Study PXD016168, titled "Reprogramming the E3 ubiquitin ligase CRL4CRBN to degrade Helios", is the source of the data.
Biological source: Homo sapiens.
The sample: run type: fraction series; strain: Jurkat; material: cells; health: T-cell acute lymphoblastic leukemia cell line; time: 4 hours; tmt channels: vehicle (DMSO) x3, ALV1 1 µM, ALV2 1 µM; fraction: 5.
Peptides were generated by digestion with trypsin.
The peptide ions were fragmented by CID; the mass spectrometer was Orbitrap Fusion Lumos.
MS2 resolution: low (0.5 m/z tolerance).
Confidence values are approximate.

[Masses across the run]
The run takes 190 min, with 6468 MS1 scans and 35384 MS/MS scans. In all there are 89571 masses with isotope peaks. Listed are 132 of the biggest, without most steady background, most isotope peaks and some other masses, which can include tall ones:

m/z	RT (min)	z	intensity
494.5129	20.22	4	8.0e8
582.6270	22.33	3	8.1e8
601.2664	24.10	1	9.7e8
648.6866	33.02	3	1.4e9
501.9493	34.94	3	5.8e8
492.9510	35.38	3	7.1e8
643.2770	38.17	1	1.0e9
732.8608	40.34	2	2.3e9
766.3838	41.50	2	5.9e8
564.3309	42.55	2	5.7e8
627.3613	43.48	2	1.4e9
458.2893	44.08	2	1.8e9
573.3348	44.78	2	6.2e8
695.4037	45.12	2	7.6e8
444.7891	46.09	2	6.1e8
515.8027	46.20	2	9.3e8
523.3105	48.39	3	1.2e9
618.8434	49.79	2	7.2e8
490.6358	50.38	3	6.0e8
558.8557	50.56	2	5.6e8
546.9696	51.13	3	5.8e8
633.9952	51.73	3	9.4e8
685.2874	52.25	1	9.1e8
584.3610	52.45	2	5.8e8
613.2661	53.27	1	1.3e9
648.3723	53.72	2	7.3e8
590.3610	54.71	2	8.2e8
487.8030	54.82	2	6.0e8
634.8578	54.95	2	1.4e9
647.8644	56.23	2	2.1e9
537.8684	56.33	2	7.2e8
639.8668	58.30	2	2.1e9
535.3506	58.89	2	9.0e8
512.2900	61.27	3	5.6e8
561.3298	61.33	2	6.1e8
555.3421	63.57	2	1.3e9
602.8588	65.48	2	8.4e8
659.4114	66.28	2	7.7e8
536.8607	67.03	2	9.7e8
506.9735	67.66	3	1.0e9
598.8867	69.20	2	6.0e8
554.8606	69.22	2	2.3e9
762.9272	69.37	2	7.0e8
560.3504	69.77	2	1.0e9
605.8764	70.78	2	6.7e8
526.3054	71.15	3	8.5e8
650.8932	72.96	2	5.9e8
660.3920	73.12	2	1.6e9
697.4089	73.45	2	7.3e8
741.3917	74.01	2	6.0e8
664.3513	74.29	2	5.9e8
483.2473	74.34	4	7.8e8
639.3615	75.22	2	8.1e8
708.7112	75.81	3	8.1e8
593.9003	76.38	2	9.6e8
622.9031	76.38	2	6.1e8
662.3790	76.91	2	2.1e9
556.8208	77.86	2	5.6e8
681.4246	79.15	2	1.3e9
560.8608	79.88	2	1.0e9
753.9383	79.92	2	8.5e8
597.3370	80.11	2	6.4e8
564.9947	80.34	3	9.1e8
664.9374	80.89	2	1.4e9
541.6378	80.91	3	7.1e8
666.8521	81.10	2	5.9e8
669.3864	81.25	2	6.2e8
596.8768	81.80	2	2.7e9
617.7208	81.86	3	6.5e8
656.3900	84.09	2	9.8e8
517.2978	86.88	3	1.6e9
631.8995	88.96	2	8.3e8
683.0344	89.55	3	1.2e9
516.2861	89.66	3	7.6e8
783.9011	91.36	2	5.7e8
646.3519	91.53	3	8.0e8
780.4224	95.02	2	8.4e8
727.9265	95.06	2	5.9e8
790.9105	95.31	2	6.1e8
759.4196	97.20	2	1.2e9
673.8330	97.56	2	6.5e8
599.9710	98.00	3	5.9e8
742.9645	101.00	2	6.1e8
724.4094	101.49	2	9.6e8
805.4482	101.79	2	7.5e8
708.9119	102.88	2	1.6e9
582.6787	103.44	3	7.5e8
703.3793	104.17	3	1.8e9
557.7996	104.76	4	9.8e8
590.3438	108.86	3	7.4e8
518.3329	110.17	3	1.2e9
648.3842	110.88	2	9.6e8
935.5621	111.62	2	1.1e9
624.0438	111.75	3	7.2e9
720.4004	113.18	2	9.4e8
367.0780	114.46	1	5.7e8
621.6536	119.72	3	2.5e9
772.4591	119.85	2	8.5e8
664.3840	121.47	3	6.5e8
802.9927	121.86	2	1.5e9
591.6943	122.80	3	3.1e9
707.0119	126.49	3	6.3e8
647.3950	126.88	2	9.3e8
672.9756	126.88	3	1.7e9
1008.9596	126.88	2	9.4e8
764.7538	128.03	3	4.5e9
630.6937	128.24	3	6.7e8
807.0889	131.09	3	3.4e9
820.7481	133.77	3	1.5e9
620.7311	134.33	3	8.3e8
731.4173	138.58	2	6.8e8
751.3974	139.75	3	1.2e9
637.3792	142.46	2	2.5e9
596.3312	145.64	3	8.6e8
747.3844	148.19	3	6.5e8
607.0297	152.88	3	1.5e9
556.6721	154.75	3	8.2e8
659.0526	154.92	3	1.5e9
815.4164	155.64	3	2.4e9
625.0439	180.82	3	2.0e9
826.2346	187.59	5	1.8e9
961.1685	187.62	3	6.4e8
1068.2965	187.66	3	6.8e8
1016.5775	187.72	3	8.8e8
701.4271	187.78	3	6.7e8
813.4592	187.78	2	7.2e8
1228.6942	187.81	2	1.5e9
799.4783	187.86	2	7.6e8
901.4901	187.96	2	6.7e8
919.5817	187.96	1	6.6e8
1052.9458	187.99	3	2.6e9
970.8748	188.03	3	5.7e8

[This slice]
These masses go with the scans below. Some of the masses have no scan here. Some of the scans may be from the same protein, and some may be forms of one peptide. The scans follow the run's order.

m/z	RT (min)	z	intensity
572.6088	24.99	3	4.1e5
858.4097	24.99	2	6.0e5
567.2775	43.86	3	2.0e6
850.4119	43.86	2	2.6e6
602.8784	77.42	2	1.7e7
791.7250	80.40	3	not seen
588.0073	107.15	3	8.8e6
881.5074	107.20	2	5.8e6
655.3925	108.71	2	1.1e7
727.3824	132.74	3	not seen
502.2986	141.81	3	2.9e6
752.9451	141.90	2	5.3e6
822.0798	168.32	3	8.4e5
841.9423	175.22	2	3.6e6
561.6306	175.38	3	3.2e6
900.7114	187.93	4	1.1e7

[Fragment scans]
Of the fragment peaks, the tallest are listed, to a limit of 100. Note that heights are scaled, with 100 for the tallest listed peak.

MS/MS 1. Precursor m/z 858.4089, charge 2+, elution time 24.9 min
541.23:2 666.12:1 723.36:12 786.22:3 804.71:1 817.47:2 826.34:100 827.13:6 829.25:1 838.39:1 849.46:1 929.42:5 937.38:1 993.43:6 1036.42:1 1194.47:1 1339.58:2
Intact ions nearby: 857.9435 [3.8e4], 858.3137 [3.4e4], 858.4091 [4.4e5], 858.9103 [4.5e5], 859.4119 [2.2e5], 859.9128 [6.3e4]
Fragment assignments: {"723.36": "y6", "1339.58": "y12", "993.43": "b7", "1194.47": "b9"}
Proposed peptide: (tmt)-M(ox)SSEVVDSNPYSR
Certainty: good
Protein: Ubiquitin-like modifier-activating enzyme 5 (UBA5, Q9GZZ9)

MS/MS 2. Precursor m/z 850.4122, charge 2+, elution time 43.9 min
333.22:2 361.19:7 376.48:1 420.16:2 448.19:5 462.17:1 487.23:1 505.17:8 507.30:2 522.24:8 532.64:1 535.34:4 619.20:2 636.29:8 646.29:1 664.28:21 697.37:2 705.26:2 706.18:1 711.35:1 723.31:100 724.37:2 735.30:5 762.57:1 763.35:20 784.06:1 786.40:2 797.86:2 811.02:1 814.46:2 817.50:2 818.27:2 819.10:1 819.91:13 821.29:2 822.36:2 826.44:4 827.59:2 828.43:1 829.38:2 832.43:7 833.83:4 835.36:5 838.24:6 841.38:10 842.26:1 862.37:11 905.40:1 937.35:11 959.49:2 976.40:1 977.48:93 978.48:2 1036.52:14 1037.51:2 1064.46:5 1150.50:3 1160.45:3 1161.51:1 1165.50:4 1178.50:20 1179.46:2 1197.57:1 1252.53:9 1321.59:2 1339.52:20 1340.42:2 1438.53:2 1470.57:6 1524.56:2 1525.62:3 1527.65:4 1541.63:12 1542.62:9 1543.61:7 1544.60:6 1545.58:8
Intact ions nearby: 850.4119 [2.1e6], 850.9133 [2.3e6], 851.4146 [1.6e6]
Against scan 1, the neutral mass is about 15.99 Da lighter. Recurring here: that scan's y6 and y12. Shifted by that mass: that scan's b7 to 977.48, b9 to 1178.50.
Fragment assignments: {"522.24": "y4", "636.29": "y5", "723.31": "y6", "838.24": "y7", "937.35": "y8", "1036.52": "y9", "1165.50": "y10", "1252.53": "y11", "1339.52": "y12", "361.19": "b1", "448.19": "b2", "535.34": "b3", "664.28": "b4", "763.35": "b5", "862.37": "b6", "977.48": "b7", "1064.46": "b8", "1178.50": "b9", "1438.53": "b11", "1525.62": "b12", "505.17": "y4-NH3", "619.20": "y5-NH3", "705.26": "y6-H2O", "959.49": "b7-H2O", "1160.45": "b9-H2O", "735.30": "a5", "1150.50": "a9", "841.38": "precursor-H2O²⁺", "706.18": "y6-H2O M+1", "724.37": "y6 M+1", "978.48": "b7 M+1", "1037.51": "y9 M+1", "1179.46": "b9 M+1", "1340.42": "y12 M+1"}
Proposed peptide: (tmt)-MSSEVVDSNPYSR
Certainty: firm
Protein: Ubiquitin-like modifier-activating enzyme 5 (UBA5, Q9GZZ9)

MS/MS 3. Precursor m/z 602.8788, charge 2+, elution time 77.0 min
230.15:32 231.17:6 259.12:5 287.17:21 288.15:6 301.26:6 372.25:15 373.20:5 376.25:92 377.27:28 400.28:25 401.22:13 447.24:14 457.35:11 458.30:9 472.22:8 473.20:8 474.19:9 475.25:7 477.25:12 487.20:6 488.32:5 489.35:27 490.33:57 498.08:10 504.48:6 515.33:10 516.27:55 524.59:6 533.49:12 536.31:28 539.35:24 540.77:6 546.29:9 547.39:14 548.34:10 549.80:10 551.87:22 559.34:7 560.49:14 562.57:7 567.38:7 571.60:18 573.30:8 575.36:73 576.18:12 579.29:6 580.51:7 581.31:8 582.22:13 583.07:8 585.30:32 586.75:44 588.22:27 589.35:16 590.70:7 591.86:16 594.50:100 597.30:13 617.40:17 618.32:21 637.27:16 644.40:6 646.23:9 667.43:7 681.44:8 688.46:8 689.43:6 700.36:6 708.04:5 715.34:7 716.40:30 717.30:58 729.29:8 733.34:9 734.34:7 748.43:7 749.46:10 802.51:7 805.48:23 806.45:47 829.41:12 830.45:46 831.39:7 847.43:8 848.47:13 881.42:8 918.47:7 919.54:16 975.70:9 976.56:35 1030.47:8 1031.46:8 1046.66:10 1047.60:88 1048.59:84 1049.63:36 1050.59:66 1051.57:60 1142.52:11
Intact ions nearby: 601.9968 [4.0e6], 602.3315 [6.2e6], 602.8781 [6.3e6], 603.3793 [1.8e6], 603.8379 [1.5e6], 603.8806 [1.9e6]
Fragment assignments: {"376.25": "y1", "489.35": "y2", "617.40": "y3", "748.43": "y4", "805.48": "y5", "918.47": "y6", "287.17": "b1", "400.28": "b2", "457.35": "b3", "588.22": "b4", "716.40": "b5", "829.41": "b6", "259.12": "a1", "372.25": "a2", "377.27": "y1 M+1"}
Proposed peptide: (tmt)-GLGMQLK(tmt)
Certainty: firm
Protein: Cell death regulator Aven (AVEN, Q9NQS1)

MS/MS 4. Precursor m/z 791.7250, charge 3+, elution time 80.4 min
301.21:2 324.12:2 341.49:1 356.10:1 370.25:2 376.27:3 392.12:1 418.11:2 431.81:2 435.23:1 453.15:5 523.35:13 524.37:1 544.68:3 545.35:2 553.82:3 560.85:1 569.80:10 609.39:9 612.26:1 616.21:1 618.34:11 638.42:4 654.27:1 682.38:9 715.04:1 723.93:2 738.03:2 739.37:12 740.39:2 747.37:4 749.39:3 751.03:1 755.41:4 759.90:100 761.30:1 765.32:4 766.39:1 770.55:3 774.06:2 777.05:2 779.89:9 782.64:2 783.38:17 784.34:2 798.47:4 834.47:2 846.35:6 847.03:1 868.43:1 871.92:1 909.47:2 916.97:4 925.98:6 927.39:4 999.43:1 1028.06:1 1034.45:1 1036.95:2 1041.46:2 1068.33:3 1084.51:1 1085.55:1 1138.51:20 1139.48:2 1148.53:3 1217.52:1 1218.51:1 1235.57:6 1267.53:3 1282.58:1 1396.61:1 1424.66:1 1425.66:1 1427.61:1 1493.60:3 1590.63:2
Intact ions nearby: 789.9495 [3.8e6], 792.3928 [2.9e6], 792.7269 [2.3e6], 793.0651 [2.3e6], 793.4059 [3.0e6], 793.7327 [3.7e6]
Fragment assignments: {"376.27": "y1", "523.35": "y2", "638.42": "y3", "798.47": "y4", "927.39": "y5", "1138.51": "y7", "569.80": "y7²⁺", "1267.53": "y8", "1396.61": "y9", "1493.60": "y10", "747.37": "y10²⁺", "1590.63": "y11", "846.35": "y12²⁺", "1036.95": "y15²⁺", "545.35": "b3", "682.38": "b4", "783.38": "b5", "553.82": "b8²⁺", "1235.57": "b9", "618.34": "b9²⁺", "925.98": "b14²⁺", "765.32": "b5-H2O", "544.68": "b8-H2O²⁺", "609.39": "b9-H2O²⁺", "916.97": "b14-H2O²⁺", "755.41": "a5", "524.37": "y2 M+1", "766.39": "b5-H2O M+1", "784.34": "b5 M+1", "1139.48": "y7 M+1"}
Proposed peptide: (tmt)-APFHTPPEEPNEC(cam)DFK(tmt)
Certainty: firm
Protein: Protein DBF4 homolog A (DBF4, Q9UBU7)

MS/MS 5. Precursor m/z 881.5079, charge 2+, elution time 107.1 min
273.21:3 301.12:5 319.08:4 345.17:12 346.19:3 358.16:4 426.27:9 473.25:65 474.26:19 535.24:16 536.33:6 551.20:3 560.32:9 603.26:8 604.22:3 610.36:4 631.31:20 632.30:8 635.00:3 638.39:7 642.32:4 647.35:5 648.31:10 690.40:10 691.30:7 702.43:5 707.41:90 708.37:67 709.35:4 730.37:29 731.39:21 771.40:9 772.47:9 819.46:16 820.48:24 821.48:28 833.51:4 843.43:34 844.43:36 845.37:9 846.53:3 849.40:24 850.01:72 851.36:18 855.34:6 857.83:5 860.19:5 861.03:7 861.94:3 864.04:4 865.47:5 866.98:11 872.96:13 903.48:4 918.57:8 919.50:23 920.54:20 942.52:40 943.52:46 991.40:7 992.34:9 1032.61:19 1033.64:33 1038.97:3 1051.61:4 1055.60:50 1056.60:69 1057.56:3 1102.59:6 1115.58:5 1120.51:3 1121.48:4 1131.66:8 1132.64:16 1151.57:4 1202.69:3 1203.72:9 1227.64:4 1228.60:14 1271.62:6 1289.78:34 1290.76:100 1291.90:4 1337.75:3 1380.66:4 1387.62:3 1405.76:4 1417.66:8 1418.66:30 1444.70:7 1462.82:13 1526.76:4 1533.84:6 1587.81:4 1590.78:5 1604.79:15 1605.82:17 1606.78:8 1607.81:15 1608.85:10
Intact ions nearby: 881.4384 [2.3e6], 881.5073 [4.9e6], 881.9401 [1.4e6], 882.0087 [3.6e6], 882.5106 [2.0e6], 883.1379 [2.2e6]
Fragment assignments: {"426.27": "y4", "610.36": "y6", "707.41": "y7", "820.48": "y8", "919.50": "y9", "1032.61": "y10", "1131.66": "y11", "1202.69": "y12", "1289.78": "y13", "301.12": "b1", "358.16": "b2", "473.25": "b3", "560.32": "b4", "631.31": "b5", "730.37": "b6", "843.43": "b7", "942.52": "b8", "1055.60": "b9", "1587.81": "b15", "690.40": "y7-NH3", "1444.70": "y15-NH3", "273.21": "a1", "603.26": "a5", "702.43": "a6", "1462.82": "a14", "474.26": "b3 M+1", "632.30": "b5 M+1"}
Proposed peptide: (tmt)-AGDSAVLVLPPSPGPR
Certainty: firm
Protein: PDZ and LIM domain protein 2 (PDLIM2, Q96JY6)

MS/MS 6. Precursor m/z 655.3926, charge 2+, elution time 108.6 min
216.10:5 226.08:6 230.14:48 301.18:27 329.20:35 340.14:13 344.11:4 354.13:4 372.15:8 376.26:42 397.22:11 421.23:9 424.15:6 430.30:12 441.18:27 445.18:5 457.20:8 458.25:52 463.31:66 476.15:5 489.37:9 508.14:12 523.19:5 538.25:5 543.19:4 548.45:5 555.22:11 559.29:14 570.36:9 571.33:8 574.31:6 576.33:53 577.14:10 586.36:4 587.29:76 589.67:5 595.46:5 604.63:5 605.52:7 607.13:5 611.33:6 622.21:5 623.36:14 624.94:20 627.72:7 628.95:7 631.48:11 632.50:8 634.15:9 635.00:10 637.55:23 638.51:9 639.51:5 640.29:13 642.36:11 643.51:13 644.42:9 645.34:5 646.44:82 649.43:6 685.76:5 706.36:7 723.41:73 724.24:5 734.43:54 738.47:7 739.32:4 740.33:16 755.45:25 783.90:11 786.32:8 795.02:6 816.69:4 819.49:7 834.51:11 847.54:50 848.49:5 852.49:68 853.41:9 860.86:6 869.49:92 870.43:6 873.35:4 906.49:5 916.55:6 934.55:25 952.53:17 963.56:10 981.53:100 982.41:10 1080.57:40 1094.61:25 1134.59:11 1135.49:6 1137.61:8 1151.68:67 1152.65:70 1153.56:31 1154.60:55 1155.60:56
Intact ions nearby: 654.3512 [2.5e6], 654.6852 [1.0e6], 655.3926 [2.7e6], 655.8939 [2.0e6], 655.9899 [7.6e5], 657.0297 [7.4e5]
Fragment assignments: {"376.26": "y1", "463.31": "y2", "576.33": "y3", "723.41": "y4", "852.49": "y5", "981.53": "y6", "329.20": "b1", "458.25": "b2", "587.29": "b3", "734.43": "b4", "847.54": "b5", "934.55": "b6", "834.51": "y5-H2O", "963.56": "y6-H2O", "916.55": "b6-H2O", "301.18": "a1", "430.30": "a2", "559.29": "a3", "819.49": "a5", "906.49": "a6", "646.44": "precursor-H2O²⁺", "577.14": "y3 M+1", "724.24": "y4 M+1", "848.49": "b5 M+1", "853.41": "y5 M+1", "982.41": "y6 M+1"}
Proposed peptide: (tmt)-VEEFLSK(tmt)
Certainty: firm
Protein: Protein DBF4 homolog A (DBF4, Q9UBU7)

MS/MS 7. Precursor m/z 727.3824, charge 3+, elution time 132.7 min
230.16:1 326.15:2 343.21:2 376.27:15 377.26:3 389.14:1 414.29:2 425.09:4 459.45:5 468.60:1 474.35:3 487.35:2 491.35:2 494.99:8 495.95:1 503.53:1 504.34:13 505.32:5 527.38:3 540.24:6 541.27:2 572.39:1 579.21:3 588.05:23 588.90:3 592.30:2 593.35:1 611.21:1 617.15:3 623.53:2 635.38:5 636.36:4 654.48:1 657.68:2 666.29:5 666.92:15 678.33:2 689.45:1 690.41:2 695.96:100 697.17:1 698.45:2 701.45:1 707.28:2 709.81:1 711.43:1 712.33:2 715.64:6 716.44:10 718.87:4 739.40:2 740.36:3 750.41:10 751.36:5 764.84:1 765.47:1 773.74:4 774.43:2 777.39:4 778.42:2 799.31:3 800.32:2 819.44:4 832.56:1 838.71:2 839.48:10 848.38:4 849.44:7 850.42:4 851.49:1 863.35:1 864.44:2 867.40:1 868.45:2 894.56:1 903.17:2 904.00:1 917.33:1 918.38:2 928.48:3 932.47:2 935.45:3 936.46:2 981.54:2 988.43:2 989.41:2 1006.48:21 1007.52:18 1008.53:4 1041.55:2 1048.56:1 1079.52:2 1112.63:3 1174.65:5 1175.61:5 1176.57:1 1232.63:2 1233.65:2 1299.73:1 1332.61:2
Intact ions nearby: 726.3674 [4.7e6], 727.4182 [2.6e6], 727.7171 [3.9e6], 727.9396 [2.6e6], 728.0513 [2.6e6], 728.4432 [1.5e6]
Fragment assignments: {"376.27": "y1", "504.34": "y2", "635.38": "y3", "750.41": "y4", "849.44": "y5", "1174.65": "y8", "588.05": "y8²⁺", "666.92": "y10²⁺", "377.26": "b1", "777.39": "b5", "848.38": "b6", "935.45": "b7", "1006.48": "b8", "666.29": "b11²⁺", "494.99": "b8-H2O²⁺", "505.32": "y2 M+1", "751.36": "y4 M+1", "778.42": "b5 M+1", "850.42": "y5 M+1", "936.46": "b7 M+1"}
Proposed peptide: (tmt)-FDEGVASAPEVVDMQK(tmt)
Certainty: firm
Protein: Activating signal cointegrator 1 complex subunit 2 (ASCC2, Q9H1I8)

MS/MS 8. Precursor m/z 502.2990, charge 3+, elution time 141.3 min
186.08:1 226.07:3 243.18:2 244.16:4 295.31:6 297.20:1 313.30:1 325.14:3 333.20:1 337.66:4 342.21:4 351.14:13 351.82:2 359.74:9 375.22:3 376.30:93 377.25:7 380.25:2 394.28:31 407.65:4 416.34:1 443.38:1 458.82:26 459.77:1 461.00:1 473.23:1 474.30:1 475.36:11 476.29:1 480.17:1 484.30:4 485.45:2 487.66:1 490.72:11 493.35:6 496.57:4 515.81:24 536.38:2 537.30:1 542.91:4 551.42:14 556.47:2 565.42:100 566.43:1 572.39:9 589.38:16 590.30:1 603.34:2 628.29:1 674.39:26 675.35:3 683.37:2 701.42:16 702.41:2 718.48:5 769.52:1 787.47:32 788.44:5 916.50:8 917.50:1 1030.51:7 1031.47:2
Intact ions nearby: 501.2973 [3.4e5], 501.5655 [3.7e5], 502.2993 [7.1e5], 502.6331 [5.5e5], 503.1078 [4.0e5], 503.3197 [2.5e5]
Fragment assignments: {"376.30": "y1", "475.36": "y2", "589.38": "y3", "295.31": "y3²⁺", "718.48": "y4", "359.74": "y4²⁺", "603.34": "b3", "674.39": "b4", "337.66": "b4²⁺", "787.47": "b5", "394.28": "b5²⁺", "916.50": "b6", "458.82": "b6²⁺", "1030.51": "b7", "515.81": "b7²⁺", "565.42": "b8²⁺", "572.39": "y3-NH3", "701.42": "y4-NH3", "556.47": "b8-H2O²⁺", "351.14": "y4-NH3²⁺ or y4-H2O²⁺", "377.25": "y1 M+1", "476.29": "y2 M+1", "590.30": "y3 M+1", "675.35": "b4 M+1", "702.41": "y4-NH3 M+1", "788.44": "b5 M+1", "917.50": "b6 M+1", "1031.47": "b7 M+1"}
Proposed peptide: (tmt)-IMEAIENVK(tmt)
Certainty: firm
Protein: Pseudouridylate synthase PUS7L (PUS7L, Q9H0K6)

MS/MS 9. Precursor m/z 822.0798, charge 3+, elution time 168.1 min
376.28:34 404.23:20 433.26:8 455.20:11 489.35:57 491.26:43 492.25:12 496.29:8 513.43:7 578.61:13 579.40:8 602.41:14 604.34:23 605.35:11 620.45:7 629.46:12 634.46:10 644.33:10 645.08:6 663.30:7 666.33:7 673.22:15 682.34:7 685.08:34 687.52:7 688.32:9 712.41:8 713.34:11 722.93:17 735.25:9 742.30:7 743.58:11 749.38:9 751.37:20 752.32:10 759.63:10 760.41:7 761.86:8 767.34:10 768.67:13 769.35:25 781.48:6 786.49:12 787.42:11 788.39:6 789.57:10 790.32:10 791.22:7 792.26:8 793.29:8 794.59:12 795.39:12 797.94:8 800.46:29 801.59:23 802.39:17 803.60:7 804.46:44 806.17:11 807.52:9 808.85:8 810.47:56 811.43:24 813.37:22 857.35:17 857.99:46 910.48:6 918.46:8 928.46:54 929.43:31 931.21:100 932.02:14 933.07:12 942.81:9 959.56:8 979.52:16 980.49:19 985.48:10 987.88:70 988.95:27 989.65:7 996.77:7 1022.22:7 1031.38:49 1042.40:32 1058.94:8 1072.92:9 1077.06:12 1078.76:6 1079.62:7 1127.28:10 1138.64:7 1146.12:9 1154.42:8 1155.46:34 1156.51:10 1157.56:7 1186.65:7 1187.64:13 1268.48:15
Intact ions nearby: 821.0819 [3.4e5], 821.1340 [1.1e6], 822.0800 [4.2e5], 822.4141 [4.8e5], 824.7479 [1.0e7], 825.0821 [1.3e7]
Fragment assignments: {"404.23": "y3", "491.26": "y4", "604.34": "y5", "751.37": "y6", "376.28": "y6²⁺", "979.52": "y8", "769.35": "y13²⁺", "713.34": "b5", "800.46": "b6", "928.46": "b7", "629.46": "b10²⁺", "743.58": "b12²⁺", "857.35": "b14²⁺", "931.21": "b15²⁺", "987.88": "b16²⁺", "1031.38": "b17²⁺", "910.48": "b7-H2O", "1138.64": "b9-H2O", "620.45": "b10-H2O²⁺", "685.08": "b11-H2O²⁺", "492.25": "y4 M+1", "605.35": "y5 M+1", "752.32": "y6 M+1", "929.43": "b7 M+1"}
Proposed peptide: (tmt)-APEGESQPMTEVDLFISTQR
Certainty: good
Protein: Amyloid-beta A4 precursor protein-binding family A member 1 (APBA1, Q02410)

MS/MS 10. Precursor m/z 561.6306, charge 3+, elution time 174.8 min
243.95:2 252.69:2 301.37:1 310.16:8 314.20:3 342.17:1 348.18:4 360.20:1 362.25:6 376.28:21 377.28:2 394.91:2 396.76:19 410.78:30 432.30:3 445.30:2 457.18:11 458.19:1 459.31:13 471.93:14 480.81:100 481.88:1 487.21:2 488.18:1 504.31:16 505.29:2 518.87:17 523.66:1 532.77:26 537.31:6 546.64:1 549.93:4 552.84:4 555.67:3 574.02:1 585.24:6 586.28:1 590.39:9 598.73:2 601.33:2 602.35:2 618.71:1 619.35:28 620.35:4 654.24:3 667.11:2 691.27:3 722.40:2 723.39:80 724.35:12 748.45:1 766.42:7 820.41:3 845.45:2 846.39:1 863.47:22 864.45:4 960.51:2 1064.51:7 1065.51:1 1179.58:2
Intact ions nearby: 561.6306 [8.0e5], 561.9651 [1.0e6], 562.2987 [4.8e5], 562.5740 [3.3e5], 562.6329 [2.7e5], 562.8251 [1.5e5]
Fragment assignments: {"376.28": "y1", "504.31": "y2", "619.35": "y3", "310.16": "y3²⁺", "766.42": "y4", "863.47": "y5", "432.30": "y5²⁺", "960.51": "y6", "480.81": "y6²⁺", "537.31": "b2", "723.39": "b3", "820.41": "b4", "410.78": "b4²⁺", "459.31": "b5²⁺", "1064.51": "b6", "532.77": "b6²⁺", "1179.58": "b7", "590.39": "b7²⁺", "601.33": "y3-H2O", "845.45": "y5-H2O", "471.93": "y6-H2O²⁺", "555.67": "precursor-H2O³⁺", "505.29": "y2 M+1", "620.35": "y3 M+1", "724.35": "b3 M+1", "846.39": "y5-H2O M+1", "864.45": "y5 M+1", "1065.51": "b6 M+1"}
Proposed peptide: (tmt)-FC(cam)WPPFDQK(tmt)
Certainty: firm
Protein: HAUS augmin-like complex subunit 6 (HAUS6, Q7Z4H7)

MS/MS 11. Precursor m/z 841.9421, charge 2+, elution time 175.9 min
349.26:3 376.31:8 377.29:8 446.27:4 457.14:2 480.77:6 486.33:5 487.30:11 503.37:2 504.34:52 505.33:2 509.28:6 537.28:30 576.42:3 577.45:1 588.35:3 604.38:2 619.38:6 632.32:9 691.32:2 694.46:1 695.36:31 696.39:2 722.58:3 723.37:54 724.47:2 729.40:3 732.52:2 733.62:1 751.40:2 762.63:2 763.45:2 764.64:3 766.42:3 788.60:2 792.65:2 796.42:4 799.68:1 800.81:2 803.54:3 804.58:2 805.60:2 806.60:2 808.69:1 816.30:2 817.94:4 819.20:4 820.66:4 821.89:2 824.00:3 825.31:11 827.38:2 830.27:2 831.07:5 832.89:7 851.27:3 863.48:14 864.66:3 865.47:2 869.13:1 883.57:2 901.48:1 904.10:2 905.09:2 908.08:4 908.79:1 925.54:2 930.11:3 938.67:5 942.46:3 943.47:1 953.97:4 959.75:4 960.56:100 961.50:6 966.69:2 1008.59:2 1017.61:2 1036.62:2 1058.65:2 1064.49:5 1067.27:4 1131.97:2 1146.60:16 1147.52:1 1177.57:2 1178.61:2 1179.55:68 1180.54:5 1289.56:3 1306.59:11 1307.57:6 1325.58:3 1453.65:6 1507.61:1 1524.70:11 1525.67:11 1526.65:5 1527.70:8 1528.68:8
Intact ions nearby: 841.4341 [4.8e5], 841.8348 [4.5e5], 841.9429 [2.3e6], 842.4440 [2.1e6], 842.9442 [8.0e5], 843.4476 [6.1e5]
Same neutral mass as scan 10, in a different charge state. The peaks in common include scan 10's b7, y1, y2, y3, y4, y5, y6 and y6²⁺.
Fragment assignments: {"376.31": "y1", "504.34": "y2", "619.38": "y3", "766.42": "y4", "863.48": "y5", "960.56": "y6", "480.77": "y6²⁺", "1146.60": "y7", "1306.59": "y8", "377.29": "b1", "537.28": "b2", "723.37": "b3", "1064.49": "b6", "1179.55": "b7", "486.33": "y2-H2O", "487.30": "y2-NH3", "942.46": "y6-H2O", "349.26": "a1", "509.28": "a2", "695.36": "a3", "505.33": "y2 M+1", "724.47": "b3 M+1", "864.66": "y5 M+1", "961.50": "y6 M+1", "1147.52": "y7 M+1", "1180.54": "b7 M+1"}
Proposed peptide: (tmt)-FC(cam)WPPFDQK(tmt)
Certainty: firm
Protein: HAUS augmin-like complex subunit 6 (HAUS6, Q7Z4H7)

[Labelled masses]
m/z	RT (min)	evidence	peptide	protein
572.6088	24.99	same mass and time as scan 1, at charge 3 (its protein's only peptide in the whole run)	(tmt)-M(ox)SSEVVDSNPYSR	UBA5 (rests on one peptide)
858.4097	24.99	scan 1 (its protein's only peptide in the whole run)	(tmt)-M(ox)SSEVVDSNPYSR	UBA5 (rests on one peptide)
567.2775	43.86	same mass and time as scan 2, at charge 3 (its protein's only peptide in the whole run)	(tmt)-MSSEVVDSNPYSR	UBA5 (rests on one peptide)
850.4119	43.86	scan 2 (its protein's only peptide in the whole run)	(tmt)-MSSEVVDSNPYSR	UBA5 (rests on one peptide)
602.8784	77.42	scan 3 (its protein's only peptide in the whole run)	(tmt)-GLGMQLK(tmt)	AVEN (rests on one peptide)
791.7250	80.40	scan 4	(tmt)-APFHTPPEEPNEC(cam)DFK(tmt)	DBF4
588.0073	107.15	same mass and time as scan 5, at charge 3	(tmt)-AGDSAVLVLPPSPGPR	PDLIM2
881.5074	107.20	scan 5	(tmt)-AGDSAVLVLPPSPGPR	PDLIM2
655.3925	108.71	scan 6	(tmt)-VEEFLSK(tmt)	DBF4
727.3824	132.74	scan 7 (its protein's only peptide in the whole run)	(tmt)-FDEGVASAPEVVDMQK(tmt)	ASCC2 (rests on one peptide)
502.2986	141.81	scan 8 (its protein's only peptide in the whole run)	(tmt)-IMEAIENVK(tmt)	PUS7L (rests on one peptide)
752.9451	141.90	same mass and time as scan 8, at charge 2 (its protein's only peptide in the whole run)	(tmt)-IMEAIENVK(tmt)	PUS7L (rests on one peptide)
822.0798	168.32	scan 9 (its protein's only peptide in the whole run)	(tmt)-APEGESQPMTEVDLFISTQR	APBA1 (rests on one peptide)
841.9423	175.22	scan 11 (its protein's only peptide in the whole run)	(tmt)-FC(cam)WPPFDQK(tmt)	HAUS6 (rests on one peptide)
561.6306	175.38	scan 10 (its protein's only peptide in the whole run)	(tmt)-FC(cam)WPPFDQK(tmt)	HAUS6 (rests on one peptide)
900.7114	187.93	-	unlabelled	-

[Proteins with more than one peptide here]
- Scans 4 and 6: 2 peptides of Protein DBF4 homolog A (DBF4, Q9UBU7). These scans cover residues 75-81 and 549-564 of its 674 residues.